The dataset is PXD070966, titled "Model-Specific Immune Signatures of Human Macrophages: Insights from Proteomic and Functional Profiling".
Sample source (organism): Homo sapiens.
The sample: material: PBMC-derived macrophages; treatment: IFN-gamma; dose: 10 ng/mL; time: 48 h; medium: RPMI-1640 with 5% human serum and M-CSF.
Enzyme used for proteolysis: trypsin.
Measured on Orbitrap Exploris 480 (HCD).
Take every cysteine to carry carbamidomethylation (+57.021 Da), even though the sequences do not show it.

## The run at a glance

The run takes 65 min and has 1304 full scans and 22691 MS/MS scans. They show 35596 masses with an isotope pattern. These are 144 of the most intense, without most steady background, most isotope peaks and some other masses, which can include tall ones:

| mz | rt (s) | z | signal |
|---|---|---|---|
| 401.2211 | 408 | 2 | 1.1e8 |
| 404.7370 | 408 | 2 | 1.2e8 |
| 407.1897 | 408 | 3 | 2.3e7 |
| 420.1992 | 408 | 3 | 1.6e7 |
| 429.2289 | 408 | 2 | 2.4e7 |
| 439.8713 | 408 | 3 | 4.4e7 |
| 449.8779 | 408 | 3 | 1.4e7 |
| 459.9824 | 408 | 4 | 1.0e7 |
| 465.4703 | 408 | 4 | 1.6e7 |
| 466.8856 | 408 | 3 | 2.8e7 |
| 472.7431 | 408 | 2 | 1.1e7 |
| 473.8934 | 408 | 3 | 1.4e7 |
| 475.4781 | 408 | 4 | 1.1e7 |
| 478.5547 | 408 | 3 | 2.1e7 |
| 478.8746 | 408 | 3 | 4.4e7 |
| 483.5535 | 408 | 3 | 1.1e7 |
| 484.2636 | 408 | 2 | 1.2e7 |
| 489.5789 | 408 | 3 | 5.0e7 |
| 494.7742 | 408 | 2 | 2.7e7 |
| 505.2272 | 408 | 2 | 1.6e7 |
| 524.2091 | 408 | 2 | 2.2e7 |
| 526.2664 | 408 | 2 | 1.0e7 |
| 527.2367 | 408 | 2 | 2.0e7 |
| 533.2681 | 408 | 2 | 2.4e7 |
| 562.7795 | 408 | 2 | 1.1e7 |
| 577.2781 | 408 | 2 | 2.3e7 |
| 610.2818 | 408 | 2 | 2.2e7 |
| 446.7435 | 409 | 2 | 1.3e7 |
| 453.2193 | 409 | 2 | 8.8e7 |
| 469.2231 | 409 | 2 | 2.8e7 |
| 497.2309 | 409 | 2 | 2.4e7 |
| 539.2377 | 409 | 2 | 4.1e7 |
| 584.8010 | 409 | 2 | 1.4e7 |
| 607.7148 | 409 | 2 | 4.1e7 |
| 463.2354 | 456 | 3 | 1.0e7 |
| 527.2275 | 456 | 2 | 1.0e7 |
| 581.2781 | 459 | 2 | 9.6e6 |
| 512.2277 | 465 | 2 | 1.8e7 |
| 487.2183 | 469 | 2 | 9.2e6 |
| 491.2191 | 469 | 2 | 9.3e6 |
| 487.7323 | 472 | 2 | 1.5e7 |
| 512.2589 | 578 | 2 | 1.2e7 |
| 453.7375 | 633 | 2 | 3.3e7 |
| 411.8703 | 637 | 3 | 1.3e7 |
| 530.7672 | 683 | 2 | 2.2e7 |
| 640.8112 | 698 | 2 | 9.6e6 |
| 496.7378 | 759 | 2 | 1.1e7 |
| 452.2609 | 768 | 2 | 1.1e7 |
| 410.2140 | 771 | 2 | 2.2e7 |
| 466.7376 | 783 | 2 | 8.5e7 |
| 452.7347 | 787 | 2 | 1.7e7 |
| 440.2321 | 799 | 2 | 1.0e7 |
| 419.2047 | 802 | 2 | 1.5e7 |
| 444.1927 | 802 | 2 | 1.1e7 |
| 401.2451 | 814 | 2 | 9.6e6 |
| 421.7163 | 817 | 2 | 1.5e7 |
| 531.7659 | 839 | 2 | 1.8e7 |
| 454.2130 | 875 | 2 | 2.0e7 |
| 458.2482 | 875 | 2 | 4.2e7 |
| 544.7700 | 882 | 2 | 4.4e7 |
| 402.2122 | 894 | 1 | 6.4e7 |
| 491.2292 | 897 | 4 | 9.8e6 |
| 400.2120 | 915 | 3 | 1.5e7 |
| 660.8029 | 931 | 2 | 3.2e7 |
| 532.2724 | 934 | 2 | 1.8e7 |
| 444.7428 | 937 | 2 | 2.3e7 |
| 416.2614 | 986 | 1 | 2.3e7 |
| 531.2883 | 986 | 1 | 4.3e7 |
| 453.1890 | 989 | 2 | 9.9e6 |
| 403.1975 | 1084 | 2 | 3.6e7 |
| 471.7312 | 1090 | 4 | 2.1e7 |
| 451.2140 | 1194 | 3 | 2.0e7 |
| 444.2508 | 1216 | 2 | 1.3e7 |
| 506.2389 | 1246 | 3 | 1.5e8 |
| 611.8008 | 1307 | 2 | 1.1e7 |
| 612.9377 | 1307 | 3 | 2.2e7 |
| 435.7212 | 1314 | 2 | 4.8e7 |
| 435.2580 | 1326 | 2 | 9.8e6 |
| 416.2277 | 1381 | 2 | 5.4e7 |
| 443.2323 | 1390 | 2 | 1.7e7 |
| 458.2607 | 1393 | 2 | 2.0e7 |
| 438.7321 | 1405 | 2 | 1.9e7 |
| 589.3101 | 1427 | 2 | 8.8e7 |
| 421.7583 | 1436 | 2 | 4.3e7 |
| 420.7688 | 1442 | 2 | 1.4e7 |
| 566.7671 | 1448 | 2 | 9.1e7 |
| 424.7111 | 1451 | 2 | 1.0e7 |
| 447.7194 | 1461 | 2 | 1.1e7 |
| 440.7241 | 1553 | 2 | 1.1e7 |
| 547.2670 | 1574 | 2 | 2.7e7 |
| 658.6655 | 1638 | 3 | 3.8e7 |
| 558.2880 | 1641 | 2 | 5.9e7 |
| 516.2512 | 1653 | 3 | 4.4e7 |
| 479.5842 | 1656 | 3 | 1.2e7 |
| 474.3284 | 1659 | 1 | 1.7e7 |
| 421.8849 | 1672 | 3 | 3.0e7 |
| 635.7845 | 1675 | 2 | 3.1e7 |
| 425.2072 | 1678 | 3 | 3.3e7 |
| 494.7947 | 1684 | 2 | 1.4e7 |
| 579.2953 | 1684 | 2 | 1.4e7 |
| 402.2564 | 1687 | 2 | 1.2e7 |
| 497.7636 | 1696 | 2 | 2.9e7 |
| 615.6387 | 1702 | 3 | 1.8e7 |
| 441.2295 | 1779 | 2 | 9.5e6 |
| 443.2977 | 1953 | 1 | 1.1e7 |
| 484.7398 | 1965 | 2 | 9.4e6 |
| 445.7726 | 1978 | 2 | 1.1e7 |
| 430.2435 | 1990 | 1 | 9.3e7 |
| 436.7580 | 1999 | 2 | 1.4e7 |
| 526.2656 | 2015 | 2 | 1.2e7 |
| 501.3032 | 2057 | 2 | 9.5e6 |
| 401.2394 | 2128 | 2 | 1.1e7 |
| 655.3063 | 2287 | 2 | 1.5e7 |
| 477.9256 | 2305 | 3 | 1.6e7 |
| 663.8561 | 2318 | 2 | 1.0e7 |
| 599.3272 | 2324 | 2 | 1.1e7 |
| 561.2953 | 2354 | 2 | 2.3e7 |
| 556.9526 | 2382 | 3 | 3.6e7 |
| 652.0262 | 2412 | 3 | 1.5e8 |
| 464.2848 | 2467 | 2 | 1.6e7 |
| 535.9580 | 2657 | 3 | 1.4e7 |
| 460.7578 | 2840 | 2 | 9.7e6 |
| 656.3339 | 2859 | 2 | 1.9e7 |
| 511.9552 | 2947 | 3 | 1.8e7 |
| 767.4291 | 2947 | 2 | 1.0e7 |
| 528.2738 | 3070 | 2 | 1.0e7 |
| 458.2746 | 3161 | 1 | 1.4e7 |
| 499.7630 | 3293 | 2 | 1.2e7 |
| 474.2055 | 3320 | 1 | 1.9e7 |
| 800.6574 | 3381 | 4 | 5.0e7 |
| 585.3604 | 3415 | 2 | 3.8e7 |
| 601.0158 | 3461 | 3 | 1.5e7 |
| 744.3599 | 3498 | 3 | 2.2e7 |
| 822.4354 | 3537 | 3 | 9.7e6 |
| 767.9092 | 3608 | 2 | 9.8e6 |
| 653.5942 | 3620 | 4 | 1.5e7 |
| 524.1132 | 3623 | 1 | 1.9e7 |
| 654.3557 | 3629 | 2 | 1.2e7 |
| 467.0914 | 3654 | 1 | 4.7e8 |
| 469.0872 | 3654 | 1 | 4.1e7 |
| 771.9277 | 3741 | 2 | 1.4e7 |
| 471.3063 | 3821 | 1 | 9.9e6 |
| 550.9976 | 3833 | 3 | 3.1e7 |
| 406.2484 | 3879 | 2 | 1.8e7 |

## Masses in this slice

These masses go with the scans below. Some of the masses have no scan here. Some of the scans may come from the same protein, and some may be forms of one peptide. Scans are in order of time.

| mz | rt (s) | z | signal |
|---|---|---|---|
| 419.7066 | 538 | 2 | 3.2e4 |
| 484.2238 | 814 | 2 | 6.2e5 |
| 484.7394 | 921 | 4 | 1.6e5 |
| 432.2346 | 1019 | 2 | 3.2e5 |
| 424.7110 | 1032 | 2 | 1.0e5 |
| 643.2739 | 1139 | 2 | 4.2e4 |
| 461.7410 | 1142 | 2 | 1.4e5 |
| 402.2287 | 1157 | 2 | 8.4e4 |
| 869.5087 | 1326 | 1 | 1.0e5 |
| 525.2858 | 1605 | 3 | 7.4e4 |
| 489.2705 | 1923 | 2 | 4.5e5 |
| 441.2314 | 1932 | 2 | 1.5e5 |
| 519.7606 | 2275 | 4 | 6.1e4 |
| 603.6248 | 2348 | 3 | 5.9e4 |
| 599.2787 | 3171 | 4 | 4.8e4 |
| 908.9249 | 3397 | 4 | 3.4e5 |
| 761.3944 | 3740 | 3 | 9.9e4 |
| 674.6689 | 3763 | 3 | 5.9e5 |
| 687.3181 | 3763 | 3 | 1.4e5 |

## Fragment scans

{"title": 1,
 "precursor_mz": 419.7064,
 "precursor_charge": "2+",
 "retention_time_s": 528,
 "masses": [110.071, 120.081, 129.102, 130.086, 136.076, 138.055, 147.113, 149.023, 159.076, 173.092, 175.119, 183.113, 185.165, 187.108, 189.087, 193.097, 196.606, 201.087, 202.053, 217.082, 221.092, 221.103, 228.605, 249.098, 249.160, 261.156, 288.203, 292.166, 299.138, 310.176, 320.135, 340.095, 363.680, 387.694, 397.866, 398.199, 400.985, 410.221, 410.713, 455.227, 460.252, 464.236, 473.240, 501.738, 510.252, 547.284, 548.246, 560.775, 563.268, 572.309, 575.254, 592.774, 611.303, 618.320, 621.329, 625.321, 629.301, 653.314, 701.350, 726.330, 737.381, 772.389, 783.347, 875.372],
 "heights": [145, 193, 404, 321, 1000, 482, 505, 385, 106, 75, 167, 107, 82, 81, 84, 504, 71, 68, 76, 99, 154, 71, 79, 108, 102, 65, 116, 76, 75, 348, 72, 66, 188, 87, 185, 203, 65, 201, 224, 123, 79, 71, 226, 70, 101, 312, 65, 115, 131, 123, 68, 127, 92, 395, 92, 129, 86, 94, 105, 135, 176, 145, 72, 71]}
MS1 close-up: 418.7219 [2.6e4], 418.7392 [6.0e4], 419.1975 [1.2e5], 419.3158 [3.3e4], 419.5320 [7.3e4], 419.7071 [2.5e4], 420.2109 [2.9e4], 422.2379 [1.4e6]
Matches:
  GYASGVER - 98%
From: Unconventional myosin-IXb (MYO9B, Q13459)
Labelled peaks: 136.076 (Imm-Y); 175.119 (y1); 193.097 (a2); 221.092 (b2); 460.252 (y4); 547.284 (y5); 618.320 (y6)
Looks chimeric with: AM[Oxidation]QHAEVYYK (3+), giving 147.113 (y1); 310.176 (y2); 473.240 (y3); 572.309 (y4); 701.350 (y5); 772.389 (y6); 783.347 (b7)

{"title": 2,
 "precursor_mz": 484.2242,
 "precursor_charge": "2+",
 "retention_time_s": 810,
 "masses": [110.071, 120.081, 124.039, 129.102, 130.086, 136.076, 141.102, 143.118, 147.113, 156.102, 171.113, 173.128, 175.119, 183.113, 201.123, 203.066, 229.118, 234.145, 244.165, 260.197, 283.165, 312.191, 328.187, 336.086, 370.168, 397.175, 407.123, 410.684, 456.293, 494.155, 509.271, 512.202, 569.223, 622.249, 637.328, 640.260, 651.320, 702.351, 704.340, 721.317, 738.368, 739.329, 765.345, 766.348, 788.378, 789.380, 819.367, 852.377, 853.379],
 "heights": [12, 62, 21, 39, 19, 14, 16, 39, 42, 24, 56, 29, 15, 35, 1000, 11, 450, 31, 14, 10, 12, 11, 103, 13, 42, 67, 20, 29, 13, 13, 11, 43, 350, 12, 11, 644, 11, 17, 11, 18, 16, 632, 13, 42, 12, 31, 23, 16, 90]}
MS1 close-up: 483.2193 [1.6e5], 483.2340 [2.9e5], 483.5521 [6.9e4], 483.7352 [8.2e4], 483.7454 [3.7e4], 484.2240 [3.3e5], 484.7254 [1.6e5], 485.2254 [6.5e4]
Matches:
  DIVAGDM[Dioxidation]SK - 90%
From: Lymphocyte-specific protein 1 (LSP1, P33241)
Labelled peaks: 129.102 (y1-H2O); 130.086 (y1-NH3); 143.118 (int(VA-CO)); 147.113 (y1); 171.113 (int(VA)); 201.123 (a2); 229.118 (b2); 234.145 (y2); 328.187 (b3); 336.086 (int(GDM[Dioxidation])); 370.168 (y7++); 397.175 (y3); 407.123 (int(AGDM[Dioxidation])); 512.202 (y4); 569.223 (y5); 622.249 (y6-H2O); 640.260 (y6); 721.317 (y7-H2O); 739.329 (y7)

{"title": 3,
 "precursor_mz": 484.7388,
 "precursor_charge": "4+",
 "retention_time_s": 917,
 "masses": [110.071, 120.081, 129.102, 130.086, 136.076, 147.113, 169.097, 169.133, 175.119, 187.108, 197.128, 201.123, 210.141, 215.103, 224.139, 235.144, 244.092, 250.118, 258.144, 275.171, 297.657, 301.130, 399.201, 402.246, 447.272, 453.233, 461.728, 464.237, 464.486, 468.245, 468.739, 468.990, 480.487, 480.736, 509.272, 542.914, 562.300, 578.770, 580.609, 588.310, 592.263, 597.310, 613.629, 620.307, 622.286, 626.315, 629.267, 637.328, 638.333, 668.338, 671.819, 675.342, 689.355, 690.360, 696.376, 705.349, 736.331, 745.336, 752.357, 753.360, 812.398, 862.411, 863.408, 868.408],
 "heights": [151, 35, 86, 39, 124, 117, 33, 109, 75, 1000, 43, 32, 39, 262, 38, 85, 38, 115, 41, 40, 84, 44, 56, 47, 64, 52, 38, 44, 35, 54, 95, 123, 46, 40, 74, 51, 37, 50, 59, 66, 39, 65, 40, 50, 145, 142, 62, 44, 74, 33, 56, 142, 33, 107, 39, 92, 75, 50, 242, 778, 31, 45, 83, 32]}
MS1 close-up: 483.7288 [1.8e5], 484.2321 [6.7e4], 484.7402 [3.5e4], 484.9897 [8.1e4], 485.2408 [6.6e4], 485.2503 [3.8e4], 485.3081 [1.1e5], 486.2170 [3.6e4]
Matches:
  PVLHM[Oxidation]VSSEQHSADLNR - 99%
From: Tyrosine-protein phosphatase non-receptor type 12 (PTPN12, Q05209)
Labelled peaks: 110.071 (Imm-H); 169.133 (a2); 175.119 (y1); 197.128 (b2); 224.139 (b4++); 297.657 (b5++); 402.246 (y3); 447.272 (b4); 461.728 (y8-H2O++); 468.739 (precursor-CH4SO++++); 468.990 (precursor-CH4SO++++ 13C); 480.487 (precursor-NH3++++); 480.736 (precursor-NH3++++ 13C); 542.914 (y14+++); 578.770 (y10++); 580.609 (y15+++); 588.310 (y5); 613.629 (y16+++); 622.286 (y11++); 671.819 (y12++); 675.342 (y6); 736.331 (y13-H2O++); 745.336 (y13++); 812.398 (y7)

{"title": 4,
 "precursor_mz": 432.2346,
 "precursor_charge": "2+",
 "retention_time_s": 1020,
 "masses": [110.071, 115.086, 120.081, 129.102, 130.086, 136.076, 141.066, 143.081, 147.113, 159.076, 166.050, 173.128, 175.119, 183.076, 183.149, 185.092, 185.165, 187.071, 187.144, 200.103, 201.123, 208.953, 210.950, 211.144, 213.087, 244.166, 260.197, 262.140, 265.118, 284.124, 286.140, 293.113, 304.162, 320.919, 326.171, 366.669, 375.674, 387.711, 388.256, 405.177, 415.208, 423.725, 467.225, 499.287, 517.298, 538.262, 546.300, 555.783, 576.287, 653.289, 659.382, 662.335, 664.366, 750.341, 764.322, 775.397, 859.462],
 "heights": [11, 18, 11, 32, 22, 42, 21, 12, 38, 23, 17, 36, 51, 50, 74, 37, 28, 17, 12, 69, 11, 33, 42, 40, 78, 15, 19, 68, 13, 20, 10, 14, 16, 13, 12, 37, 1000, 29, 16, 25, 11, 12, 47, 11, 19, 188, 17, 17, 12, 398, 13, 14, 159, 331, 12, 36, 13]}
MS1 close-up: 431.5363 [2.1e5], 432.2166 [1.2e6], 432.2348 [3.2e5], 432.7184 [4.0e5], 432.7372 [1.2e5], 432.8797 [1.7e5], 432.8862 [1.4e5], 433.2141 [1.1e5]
Matches:
  AQFEQLK - 90%
From: Plectin (PLEC, Q15149)
Labelled peaks: 120.081 (Imm-F); 129.102 (y1-H2O); 130.086 (y1-NH3); 147.113 (y1); 183.076 (b2-NH3); 200.103 (b2); 260.197 (y2); 387.711 (y6-H2O++); 388.256 (y3); 423.725 (precursor-NH3++); 499.287 (y4-H2O); 517.298 (y4); 664.366 (y5); 775.397 (y6-NH3)
Looks chimeric with: LPDAYER (2+), giving 175.119 (y1); 211.144 (b2); 304.162 (y2); 326.171 (b3); 467.225 (y3); 538.262 (y4); 653.289 (y5); 750.341 (y6)

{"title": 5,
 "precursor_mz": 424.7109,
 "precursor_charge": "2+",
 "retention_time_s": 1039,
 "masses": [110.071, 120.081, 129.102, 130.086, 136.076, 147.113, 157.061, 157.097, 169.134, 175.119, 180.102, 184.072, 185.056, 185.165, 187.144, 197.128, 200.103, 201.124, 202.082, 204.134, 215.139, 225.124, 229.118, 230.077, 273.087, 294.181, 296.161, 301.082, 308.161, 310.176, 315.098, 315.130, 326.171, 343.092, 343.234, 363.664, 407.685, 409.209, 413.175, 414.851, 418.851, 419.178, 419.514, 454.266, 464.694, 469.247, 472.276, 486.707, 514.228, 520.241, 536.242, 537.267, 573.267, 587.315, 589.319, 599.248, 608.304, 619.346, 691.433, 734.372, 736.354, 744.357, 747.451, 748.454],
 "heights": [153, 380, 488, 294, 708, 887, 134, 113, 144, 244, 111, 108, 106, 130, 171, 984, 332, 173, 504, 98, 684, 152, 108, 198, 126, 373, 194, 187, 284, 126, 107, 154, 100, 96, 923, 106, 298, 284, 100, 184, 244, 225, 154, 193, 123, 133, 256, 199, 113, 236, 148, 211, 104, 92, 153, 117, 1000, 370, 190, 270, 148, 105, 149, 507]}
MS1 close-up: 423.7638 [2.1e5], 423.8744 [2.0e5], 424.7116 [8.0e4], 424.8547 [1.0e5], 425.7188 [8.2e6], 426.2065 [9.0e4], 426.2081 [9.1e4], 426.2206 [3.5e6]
Matches:
  NDFEPVK - 99%
From: Unconventional myosin-IXb (MYO9B, Q13459)
Labelled peaks: 120.081 (Imm-F); 129.102 (y1-H2O); 130.086 (y1-NH3); 147.113 (y1); 202.082 (a2); 230.077 (b2); 308.161 (int(EPV-H2O)); 310.176 (y5++); 326.171 (int(EPV)); 343.234 (y3); 454.266 (y4-H2O); 472.276 (y4); 619.346 (y5); 734.372 (y6)

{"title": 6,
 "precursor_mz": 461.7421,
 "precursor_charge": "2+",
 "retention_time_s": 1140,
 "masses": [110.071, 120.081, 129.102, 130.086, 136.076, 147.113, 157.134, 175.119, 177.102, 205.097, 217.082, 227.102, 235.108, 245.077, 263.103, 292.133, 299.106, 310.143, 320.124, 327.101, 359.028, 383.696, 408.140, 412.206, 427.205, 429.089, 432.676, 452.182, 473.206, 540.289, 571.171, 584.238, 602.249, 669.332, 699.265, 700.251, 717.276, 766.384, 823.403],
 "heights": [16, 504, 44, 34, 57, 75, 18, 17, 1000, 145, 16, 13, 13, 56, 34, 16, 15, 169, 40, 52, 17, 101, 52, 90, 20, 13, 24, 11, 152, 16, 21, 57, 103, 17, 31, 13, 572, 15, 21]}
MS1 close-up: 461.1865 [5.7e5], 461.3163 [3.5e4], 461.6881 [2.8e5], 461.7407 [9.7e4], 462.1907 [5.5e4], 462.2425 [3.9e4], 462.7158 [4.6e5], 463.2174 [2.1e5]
Matches:
  VGPELHDR - 90%
From: Plectin (PLEC, Q15149)
Labelled peaks: 110.071 (Imm-H); 129.102 (a2); 175.119 (y1); 383.696 (y6++); 412.206 (y7++); 427.205 (y3); 540.289 (y4); 669.332 (y5); 766.384 (y6); 823.403 (y7)

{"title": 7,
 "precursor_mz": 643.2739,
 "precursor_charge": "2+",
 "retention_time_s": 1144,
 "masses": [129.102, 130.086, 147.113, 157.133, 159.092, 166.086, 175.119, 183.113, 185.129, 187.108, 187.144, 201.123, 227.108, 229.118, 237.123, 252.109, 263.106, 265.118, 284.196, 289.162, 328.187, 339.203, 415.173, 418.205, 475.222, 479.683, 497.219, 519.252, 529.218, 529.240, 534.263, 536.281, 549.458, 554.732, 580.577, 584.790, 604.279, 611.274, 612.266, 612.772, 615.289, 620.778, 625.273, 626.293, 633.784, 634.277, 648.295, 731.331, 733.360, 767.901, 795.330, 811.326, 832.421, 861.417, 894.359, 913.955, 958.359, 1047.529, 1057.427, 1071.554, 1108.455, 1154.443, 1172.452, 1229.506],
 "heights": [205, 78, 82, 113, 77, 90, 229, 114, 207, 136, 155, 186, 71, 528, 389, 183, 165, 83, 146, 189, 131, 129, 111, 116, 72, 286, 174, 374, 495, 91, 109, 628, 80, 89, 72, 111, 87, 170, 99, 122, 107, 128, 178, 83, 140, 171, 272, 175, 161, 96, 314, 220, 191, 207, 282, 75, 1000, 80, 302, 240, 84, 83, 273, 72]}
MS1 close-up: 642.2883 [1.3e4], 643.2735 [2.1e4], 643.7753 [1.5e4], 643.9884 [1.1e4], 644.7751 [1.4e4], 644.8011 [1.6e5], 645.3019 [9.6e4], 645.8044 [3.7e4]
Matches:
  LDVM[Oxidation]M[Dioxidation]ETENR - 90%
From: Lysosomal alpha-glucosidase (GAA, P10253)
Labelled peaks: 175.119 (y1); 201.123 (a2); 229.118 (b2); 289.162 (y2); 328.187 (b3); 418.205 (y3); 475.222 (b4); 479.683 (y7++); 497.219 (y8-CH4SO++); 519.252 (y4); 529.218 (y8++); 611.274 (precursor-CH4SO++); 648.295 (y5); 811.326 (y6); 894.359 (y7-CH4SO); 958.359 (y7); 1057.427 (y8); 1108.455 (y9-CH4SO); 1154.443 (y9-H2O); 1172.452 (y9)

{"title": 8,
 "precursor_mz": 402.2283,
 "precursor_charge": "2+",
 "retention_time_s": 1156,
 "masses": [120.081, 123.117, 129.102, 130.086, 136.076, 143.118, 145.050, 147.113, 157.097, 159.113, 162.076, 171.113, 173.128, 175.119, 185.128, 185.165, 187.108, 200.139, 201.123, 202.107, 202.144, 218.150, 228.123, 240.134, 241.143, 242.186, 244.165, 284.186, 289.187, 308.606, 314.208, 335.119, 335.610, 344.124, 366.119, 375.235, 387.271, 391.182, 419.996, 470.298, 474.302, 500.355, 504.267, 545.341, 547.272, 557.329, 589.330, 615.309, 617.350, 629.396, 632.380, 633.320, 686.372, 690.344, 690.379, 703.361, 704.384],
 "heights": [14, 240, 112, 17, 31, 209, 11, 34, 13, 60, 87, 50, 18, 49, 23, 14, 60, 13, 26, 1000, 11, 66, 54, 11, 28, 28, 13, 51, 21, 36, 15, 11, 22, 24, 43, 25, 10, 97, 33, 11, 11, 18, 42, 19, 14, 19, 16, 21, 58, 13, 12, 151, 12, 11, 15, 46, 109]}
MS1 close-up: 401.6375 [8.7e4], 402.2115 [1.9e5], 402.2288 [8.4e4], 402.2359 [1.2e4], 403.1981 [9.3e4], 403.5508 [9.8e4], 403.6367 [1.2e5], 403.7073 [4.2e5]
Matches:
  VSLLEDK - 90%
From: Unconventional myosin-IXb (MYO9B, Q13459)
Labelled peaks: 129.102 (y1-H2O); 130.086 (y1-NH3); 147.113 (y1); 159.113 (a2); 187.108 (b2); 391.182 (y3); 504.267 (y4); 617.350 (y5); 686.372 (y6-H2O); 704.384 (y6)

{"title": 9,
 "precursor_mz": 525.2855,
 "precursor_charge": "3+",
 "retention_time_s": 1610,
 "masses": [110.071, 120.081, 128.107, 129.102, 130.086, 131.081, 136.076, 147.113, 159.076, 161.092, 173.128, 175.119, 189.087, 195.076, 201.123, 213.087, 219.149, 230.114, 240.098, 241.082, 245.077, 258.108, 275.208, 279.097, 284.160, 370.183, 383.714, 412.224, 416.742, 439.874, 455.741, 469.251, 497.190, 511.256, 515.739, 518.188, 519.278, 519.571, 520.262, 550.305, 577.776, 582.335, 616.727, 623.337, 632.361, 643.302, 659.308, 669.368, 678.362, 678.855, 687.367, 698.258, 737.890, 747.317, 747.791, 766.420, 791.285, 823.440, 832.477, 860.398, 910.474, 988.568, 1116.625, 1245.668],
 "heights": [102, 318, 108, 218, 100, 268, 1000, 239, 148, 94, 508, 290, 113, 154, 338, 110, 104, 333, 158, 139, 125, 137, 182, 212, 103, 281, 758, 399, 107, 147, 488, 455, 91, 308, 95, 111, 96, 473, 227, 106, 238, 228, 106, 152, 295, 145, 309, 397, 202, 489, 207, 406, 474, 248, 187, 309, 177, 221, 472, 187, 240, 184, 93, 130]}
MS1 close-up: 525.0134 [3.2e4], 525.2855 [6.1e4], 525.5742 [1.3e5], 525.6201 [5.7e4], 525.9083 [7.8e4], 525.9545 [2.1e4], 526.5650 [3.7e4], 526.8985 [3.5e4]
Matches:
  VTQEQGVSLLEDKK - 99%
From: Unconventional myosin-IXb (MYO9B, Q13459)
Labelled peaks: 129.102 (y1-H2O); 130.086 (y1-NH3); 147.113 (y1); 173.128 (a2); 201.123 (b2); 275.208 (y2); 416.742 (y7++); 519.278 (y4); 550.305 (y10-NH3++); 623.337 (y11++); 632.361 (y5); 643.302 (b6); 678.362 (y12-H2O++); 678.855 (y12-NH3++); 687.367 (y12++); 737.890 (y13++); 832.477 (y7); 988.568 (y9); 1116.625 (y10); 1245.668 (y11)

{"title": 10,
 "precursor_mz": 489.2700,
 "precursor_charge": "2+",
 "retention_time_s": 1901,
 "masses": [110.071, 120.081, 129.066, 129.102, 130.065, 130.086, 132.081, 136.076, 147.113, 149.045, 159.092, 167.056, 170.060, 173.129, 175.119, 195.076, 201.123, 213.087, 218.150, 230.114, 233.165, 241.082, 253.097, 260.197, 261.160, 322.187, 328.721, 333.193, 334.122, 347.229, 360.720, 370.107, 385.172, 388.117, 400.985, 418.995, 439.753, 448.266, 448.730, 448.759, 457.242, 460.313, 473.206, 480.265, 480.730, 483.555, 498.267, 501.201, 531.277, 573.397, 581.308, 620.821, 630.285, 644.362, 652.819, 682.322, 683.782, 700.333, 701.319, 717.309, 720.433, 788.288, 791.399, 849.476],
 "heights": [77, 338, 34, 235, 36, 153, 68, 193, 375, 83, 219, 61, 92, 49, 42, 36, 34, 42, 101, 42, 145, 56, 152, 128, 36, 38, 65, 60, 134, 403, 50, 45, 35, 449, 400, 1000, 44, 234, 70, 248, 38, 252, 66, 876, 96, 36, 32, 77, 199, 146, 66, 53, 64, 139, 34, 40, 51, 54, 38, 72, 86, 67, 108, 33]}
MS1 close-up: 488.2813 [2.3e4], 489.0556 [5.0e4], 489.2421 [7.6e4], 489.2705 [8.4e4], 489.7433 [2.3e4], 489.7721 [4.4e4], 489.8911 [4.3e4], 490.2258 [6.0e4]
Matches:
  QEM[Oxidation]LLSLK - 99%
From: Lymphocyte-specific protein 1 (LSP1, P33241)
Labelled peaks: 129.102 (y1-H2O); 130.086 (y1-NH3); 147.113 (y1); 230.114 (a2); 241.082 (b2-NH3); 260.197 (y2); 328.721 (y6-CH4SO++); 347.229 (y3); 360.720 (y6++); 388.117 (b3-NH3); 460.313 (y4); 480.265 (precursor-H2O++); 501.201 (b4-NH3); 573.397 (y5); 700.333 (b6-H2O); 701.319 (b6-NH3); 720.433 (y6); 849.476 (y7)

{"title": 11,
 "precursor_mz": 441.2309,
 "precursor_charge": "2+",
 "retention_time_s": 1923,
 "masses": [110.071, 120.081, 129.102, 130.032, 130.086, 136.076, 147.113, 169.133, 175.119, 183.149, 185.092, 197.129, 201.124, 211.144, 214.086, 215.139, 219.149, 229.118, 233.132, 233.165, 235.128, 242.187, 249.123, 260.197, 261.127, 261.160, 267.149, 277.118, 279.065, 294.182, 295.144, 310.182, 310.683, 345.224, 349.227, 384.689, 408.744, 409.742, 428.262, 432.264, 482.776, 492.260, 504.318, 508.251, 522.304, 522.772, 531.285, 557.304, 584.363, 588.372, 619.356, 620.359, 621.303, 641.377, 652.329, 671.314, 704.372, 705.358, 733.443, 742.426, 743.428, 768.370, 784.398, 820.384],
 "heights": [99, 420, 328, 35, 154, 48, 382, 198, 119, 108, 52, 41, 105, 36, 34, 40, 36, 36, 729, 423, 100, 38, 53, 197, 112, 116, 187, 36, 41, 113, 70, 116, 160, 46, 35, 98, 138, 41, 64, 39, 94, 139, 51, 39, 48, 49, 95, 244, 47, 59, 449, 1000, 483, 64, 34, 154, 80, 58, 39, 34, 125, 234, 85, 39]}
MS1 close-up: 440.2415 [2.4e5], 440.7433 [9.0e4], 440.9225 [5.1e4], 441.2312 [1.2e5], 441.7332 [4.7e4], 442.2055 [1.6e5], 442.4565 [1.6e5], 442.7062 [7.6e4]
Matches:
  LFEM[Oxidation]LGR - 99%
From: Actin nucleation-promoting factor WAS (WAS, P42768)
Labelled peaks: 120.081 (Imm-F); 175.119 (y1); 233.165 (a2); 261.160 (b2); 345.224 (y3); 384.689 (y6++); 428.262 (y4-CH4SO); 492.260 (y4); 557.304 (y5-CH4SO); 621.303 (y5); 704.372 (y6-CH4SO); 768.370 (y6)

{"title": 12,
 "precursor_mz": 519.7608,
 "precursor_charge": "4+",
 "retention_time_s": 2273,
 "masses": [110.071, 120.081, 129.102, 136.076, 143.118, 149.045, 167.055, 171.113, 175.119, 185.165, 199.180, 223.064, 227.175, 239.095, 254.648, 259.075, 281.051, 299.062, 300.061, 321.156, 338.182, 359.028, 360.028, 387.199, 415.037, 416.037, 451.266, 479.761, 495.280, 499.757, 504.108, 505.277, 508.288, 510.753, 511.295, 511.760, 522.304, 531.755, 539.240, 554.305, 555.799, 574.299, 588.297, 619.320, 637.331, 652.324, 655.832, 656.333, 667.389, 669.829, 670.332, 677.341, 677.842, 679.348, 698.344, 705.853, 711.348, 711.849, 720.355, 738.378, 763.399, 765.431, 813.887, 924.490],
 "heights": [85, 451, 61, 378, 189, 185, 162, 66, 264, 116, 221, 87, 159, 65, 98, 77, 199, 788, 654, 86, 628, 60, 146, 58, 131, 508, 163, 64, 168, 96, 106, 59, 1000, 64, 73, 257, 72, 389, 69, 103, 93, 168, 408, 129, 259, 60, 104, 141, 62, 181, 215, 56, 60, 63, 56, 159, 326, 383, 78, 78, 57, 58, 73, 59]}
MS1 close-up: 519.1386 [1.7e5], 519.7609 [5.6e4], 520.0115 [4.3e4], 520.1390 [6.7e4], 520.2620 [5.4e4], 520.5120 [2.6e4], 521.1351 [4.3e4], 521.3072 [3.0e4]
Matches:
  LLEHVEM[Oxidation]HGLYTEGLYR - 99%
From: Unconventional myosin-IXb (MYO9B, Q13459)
Labelled peaks: 110.071 (Imm-H); 136.076 (Imm-Y); 143.118 (int(GL-CO)); 171.113 (int(GL)); 175.119 (y1); 199.180 (a2); 227.175 (b2); 254.648 (y4++); 321.156 (y2-NH3); 338.182 (y2); 451.266 (y3); 508.288 (y4); 531.755 (b9++); 588.297 (b10++); 619.320 (y5-H2O); 637.331 (y5); 669.829 (b11++); 670.332 (b11++ 13C); 711.348 (b12-H2O++); 711.849 (b12-H2O++ 13C); 720.355 (b12++); 738.378 (y6)

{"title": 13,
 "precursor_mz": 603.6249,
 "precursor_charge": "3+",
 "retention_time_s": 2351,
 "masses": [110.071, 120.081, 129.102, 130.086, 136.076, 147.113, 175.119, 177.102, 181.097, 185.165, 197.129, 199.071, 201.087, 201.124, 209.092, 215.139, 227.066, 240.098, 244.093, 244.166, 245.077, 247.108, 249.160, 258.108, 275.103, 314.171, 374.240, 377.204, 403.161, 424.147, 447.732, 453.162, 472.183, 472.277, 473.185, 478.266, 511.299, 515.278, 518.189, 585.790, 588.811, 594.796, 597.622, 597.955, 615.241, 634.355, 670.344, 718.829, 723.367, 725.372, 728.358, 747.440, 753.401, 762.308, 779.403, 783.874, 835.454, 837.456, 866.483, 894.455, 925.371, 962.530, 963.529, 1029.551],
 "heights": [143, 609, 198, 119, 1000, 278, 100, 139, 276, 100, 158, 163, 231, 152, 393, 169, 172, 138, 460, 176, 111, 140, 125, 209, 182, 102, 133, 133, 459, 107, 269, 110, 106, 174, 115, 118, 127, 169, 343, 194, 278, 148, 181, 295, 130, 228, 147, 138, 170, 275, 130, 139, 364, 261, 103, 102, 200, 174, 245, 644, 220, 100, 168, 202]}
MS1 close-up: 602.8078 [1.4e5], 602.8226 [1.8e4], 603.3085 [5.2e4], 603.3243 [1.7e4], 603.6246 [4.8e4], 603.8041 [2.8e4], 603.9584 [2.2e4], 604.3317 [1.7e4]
Matches:
  QPEDYFYLNQHNLK - 99%
From: Unconventional myosin-IXb (MYO9B, Q13459)
Labelled peaks: 110.071 (Imm-H); 120.081 (Imm-F); 129.102 (y1-H2O); 130.086 (y1-NH3); 136.076 (Imm-Y); 147.113 (y1); 209.092 (b2-NH3); 227.066 (int(ED-H2O)); 245.077 (int(ED)); 374.240 (y3); 377.204 (y6++); 453.162 (b4-NH3); 511.299 (y4); 515.278 (y8++); 588.811 (y9++); 597.622 (precursor-H2O+++); 597.955 (precursor-NH3+++); 615.241 (b5-H2O); 670.344 (y10++); 753.401 (y6); 762.308 (b6-H2O); 866.483 (y7); 925.371 (b7-H2O); 1029.551 (y8)

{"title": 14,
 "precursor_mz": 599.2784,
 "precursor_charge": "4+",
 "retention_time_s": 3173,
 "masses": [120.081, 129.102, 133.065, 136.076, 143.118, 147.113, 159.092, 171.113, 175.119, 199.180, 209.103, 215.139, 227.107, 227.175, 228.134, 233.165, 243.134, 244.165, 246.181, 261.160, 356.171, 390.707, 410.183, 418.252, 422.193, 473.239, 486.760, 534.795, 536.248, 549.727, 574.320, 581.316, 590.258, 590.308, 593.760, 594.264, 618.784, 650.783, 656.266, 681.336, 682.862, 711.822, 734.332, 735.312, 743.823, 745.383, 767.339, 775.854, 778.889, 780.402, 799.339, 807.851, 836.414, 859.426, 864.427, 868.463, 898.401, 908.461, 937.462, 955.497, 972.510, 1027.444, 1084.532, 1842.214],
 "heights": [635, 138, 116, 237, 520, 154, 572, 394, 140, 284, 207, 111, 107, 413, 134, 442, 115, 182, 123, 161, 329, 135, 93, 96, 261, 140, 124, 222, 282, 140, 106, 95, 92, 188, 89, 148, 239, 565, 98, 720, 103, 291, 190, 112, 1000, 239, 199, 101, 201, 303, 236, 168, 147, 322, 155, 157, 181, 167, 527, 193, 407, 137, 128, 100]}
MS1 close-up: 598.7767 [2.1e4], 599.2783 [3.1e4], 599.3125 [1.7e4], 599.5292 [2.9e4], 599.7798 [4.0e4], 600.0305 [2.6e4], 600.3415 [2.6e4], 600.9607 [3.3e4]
Matches:
  AHFPLDVQWNDLDYM[Oxidation]DSRR - 99%
From: Lysosomal alpha-glucosidase (GAA, P10253)
Labelled peaks: 120.081 (Imm-F); 136.076 (Imm-Y); 159.092 (Imm-W); 175.119 (y1); 209.103 (b2); 228.134 (int(VQ)); 356.171 (b3); 390.707 (b7++); 418.252 (y3); 422.193 (y6++); 473.239 (int(FPLD)); 536.248 (y8++); 593.760 (y9++); 618.784 (y10-CH4SO++); 650.783 (y10++); 681.336 (b6); 711.822 (y11-CH4SO++); 735.312 (y11-NH3++); 743.823 (y11++); 775.854 (y12-CH4SO++); 780.402 (b7); 799.339 (y12-NH3++); 807.851 (y12++); 908.461 (b8)

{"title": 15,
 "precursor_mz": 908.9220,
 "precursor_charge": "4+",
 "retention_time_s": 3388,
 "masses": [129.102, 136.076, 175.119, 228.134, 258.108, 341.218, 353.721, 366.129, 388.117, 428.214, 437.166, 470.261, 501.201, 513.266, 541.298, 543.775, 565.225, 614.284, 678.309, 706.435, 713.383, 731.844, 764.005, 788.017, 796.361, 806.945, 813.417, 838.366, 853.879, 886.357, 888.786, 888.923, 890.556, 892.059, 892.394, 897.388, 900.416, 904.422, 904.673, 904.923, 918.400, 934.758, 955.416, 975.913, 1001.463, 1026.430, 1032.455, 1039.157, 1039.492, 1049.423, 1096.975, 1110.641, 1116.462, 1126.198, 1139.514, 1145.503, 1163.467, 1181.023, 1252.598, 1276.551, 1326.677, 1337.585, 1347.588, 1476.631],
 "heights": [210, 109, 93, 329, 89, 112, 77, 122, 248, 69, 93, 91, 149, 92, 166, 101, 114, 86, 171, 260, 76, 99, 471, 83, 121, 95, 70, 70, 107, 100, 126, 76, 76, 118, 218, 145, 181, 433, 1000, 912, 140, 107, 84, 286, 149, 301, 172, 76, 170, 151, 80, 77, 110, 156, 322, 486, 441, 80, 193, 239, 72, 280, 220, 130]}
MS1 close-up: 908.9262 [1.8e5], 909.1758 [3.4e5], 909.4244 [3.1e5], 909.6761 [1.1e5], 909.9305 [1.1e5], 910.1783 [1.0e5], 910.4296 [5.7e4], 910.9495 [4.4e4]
Matches:
  QEM[Oxidation]LLSLKPSEAPELDEDEGFGDWSQRPEQR - 99%
From: Lymphocyte-specific protein 1 (LSP1, P33241)
Labelled peaks: 175.119 (y1); 258.108 (b2); 388.117 (b3-NH3); 501.201 (b4-NH3); 543.775 (y8++); 614.284 (b5-NH3); 731.844 (y12++); 764.005 (y19+++); 796.361 (y13++); 853.879 (y14++); 892.059 (y23+++); 892.394 (y23+++ 13C); 904.422 (precursor-H2O++++); 904.673 (precursor-NH3++++); 904.923 (precursor-NH3++++ 13C); 918.400 (y15++); 934.758 (y24+++); 975.913 (y16++); 1001.463 (y26+++); 1032.455 (y17++); 1039.157 (y27+++); 1039.492 (y27+++ 13C); 1096.975 (y18++); 1145.503 (y19++); 1181.023 (y20++); 1337.585 (y23++)

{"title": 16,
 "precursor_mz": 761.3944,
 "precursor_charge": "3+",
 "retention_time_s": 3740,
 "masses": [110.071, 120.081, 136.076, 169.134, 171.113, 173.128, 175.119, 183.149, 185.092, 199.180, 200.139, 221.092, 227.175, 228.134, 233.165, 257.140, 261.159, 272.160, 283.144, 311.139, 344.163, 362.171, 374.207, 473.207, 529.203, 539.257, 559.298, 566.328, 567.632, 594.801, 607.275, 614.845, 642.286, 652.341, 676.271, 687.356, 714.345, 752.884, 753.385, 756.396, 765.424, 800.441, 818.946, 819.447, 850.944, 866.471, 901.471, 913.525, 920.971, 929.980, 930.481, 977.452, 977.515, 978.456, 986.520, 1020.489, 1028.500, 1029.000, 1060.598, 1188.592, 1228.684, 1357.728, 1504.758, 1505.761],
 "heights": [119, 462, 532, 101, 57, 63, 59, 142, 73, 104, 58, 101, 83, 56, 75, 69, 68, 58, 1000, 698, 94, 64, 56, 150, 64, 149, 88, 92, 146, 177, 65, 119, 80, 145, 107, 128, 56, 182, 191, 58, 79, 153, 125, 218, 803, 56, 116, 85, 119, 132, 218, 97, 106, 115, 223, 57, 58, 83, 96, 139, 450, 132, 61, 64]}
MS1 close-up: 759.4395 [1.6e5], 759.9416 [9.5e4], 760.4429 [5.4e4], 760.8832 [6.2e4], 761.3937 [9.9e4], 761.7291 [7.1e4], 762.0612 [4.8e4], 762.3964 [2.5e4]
Matches:
  YFLGTPVM[Oxidation]EPAFIIQHFAGK - 99%
From: Unconventional myosin-IXb (MYO9B, Q13459)
Labelled peaks: 110.071 (Imm-H); 120.081 (Imm-F); 136.076 (Imm-Y); 171.113 (int(LG)); 199.180 (int(II-CO)); 227.175 (int(II)); 233.165 (int(FL-CO)); 261.159 (int(FL)); 272.160 (int(LGT)); 283.144 (a2); 311.139 (b2); 344.163 (int(PVM[Oxidation])); 473.207 (int(PVM[Oxidation]E)); 559.298 (y5); 614.845 (y11++); 687.356 (y6); 752.884 (y13++); 753.385 (y13++ 13C); 800.441 (y7); 818.946 (y15-CH4SO++); 819.447 (y15-CH4SO++ 13C); 850.944 (y15++); 901.471 (y16++); 913.525 (y8); 920.971 (y17-H2O++); 929.980 (y17++); 930.481 (y17++ 13C); 977.515 (y18-H2O++); 986.520 (y18++); 1060.598 (y9); 1228.684 (y11); 1357.728 (y12); 1504.758 (y13); 1505.761 (y13 13C)

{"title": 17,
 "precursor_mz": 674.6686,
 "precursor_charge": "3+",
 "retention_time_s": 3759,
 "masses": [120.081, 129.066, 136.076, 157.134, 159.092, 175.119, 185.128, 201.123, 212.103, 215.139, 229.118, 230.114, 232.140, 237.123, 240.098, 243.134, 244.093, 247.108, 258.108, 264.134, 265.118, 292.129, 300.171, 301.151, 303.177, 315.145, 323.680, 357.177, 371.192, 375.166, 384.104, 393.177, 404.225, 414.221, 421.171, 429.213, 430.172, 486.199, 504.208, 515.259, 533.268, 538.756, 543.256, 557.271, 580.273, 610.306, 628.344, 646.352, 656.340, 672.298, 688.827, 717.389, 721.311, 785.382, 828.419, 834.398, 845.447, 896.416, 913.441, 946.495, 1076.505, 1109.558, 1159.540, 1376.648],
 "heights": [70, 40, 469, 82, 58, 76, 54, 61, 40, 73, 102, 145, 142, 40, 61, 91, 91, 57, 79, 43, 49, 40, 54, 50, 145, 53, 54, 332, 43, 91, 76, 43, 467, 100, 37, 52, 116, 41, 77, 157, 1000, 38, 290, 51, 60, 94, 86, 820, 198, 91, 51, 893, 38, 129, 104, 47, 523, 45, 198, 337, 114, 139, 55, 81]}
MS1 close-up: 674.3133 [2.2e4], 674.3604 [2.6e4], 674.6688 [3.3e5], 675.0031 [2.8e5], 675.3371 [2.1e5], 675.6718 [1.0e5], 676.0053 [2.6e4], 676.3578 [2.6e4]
Matches:
  IDQWLEQYTQAIETAGR - 99%
From: Lymphocyte-specific protein 1 (LSP1, P33241)
Labelled peaks: 129.066 (int(AG)); 136.076 (Imm-Y); 157.134 (int(AI-CO)); 159.092 (Imm-W); 175.119 (y1); 185.128 (int(AI)); 201.123 (a2); 212.103 (int(TQ-H2O)); 215.139 (int(LE-CO)); 229.118 (b2); 230.114 (int(TQ)); 232.140 (y2); 237.123 (int(YT-CO)); 240.098 (int(EQ-H2O)); 243.134 (int(LE)); 244.093 (int(DQ)); 247.108 (int(YT-H2O)); 258.108 (int(EQ)); 264.134 (int(QY-CO)); 265.118 (int(YT)); 292.129 (int(QY)); 300.171 (int(WL)); 301.151 (int(TQA)); 303.177 (y3); 315.145 (int(QW)); 323.680 (y6++); 357.177 (b3); 371.192 (int(LEQ)); 375.166 (int(QYT-H2O)); 393.177 (int(QYT)); 404.225 (y4); 414.221 (y8-H2O++); 421.171 (int(EQY)); 429.213 (int(WLE)); 430.172 (int(DQW)); 515.259 (y5-H2O); 533.268 (y5); 543.256 (b4); 557.271 (int(QWLE)); 610.306 (y11-H2O++); 628.344 (y6-H2O); 646.352 (y6); 656.340 (b5); 717.389 (y7); 785.382 (b6); 828.419 (y8-NH3); 845.447 (y8); 896.416 (b7-NH3); 913.441 (b7); 946.495 (y9); 1076.505 (b8); 1109.558 (y10); 1159.540 (b9-H2O); 1376.648 (b11)

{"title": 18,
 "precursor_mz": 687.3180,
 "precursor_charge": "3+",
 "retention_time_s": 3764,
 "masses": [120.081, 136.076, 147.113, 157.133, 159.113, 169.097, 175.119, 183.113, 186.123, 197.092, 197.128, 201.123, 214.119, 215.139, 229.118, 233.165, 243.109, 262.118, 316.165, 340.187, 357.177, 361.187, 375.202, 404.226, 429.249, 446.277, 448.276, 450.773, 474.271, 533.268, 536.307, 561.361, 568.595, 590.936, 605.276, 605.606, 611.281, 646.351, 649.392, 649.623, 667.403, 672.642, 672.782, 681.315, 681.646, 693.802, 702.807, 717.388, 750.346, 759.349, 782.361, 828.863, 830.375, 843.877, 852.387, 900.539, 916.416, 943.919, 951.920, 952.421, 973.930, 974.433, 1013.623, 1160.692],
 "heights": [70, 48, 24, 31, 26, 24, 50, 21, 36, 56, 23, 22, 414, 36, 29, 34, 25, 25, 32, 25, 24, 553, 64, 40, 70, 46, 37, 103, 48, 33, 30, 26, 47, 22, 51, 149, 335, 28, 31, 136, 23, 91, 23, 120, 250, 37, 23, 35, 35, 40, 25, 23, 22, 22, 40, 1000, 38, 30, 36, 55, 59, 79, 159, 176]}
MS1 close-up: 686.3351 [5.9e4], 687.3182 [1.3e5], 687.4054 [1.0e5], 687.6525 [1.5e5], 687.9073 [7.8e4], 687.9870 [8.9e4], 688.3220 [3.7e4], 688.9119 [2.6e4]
Relative to scan 17, the neutral mass is about 37.95 Da heavier. Recurring here: that scan's b2, b3, y1, y4, y5, y6 and y7.
Matches:
  IDQWLEQYTQAIETAGR with a calcium ion in place of two protons (+37.947 Da); the site is not settled - 75%
From: Lymphocyte-specific protein 1 (LSP1, P33241), if the peptide is right
Labelled peaks: 136.076 (Imm-Y); 175.119 (y1); 201.123 (a2); 229.118 (b2); 357.177 (b3); 404.226 (y4); 533.268 (y5); 568.595 (y14+++); 611.281 (y15+++); 646.351 (y6); 649.623 (y16+++); 681.315 (precursor-H2O+++); 681.646 (precursor-NH3+++); 693.802 (y12-H2O++); 702.807 (y12++); 717.388 (y7); 750.346 (y13-H2O++); 759.349 (y13++); 843.877 (y14-NH3++); 852.387 (y14++); 916.416 (y15++); 973.930 (y16++); 974.433 (y16++ 13C)

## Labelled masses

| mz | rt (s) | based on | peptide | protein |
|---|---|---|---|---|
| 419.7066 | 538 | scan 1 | GYASGVER | MYO9B |
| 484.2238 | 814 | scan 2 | DIVAGDM[Dioxidation]SK | LSP1 |
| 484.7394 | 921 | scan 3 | PVLHM[Oxidation]VSSEQHSADLNR | PTPN12 |
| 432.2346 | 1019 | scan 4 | AQFEQLK | PLEC |
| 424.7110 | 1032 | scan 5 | NDFEPVK | MYO9B |
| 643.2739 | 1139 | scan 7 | LDVM[Oxidation]M[Dioxidation]ETENR | GAA |
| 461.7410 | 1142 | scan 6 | VGPELHDR | PLEC |
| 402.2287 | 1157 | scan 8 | VSLLEDK | MYO9B |
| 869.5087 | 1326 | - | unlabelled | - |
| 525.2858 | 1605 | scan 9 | VTQEQGVSLLEDKK | MYO9B |
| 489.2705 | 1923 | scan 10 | QEM[Oxidation]LLSLK | LSP1 |
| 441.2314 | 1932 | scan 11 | LFEM[Oxidation]LGR | WAS |
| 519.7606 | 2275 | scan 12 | LLEHVEM[Oxidation]HGLYTEGLYR | MYO9B |
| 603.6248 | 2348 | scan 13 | QPEDYFYLNQHNLK | MYO9B |
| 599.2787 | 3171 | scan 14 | AHFPLDVQWNDLDYM[Oxidation]DSRR | GAA |
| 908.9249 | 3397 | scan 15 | QEM[Oxidation]LLSLKPSEAPELDEDEGFGDWSQRPEQR | LSP1 |
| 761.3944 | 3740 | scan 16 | YFLGTPVM[Oxidation]EPAFIIQHFAGK | MYO9B |
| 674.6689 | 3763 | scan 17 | IDQWLEQYTQAIETAGR | LSP1 |
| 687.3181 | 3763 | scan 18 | IDQWLEQYTQAIETAGR + a calcium ion in place of two protons (+37.947 Da) (site open) (uncertain) | LSP1, if the peptide is right |

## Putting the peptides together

- Scans 1, 5, 8, 9, 12, 13 and 16: 7 peptides of Unconventional myosin-IXb (MYO9B, Q13459). These scans cover residues 263-270, 357-370, 620-639, 1182-1195, 1606-1612 and 1719-1735 of its 2157 residues.
- Scans 2, 10, 15 and 17: 4 peptides of Lymphocyte-specific protein 1 (LSP1, P33241). These scans cover residues 61-91, 227-243 and 285-293 of its 339 residues. Scan 18 may belong here too.
- Scans 4 and 6: 2 peptides of Plectin (PLEC, Q15149). These scans cover residues 3463-3469 and 3890-3897 of its 4684 residues.
- Scans 7 and 14: 2 peptides of Lysosomal alpha-glucosidase (GAA, P10253). These scans cover residues 169-178 and 394-412 of its 952 residues.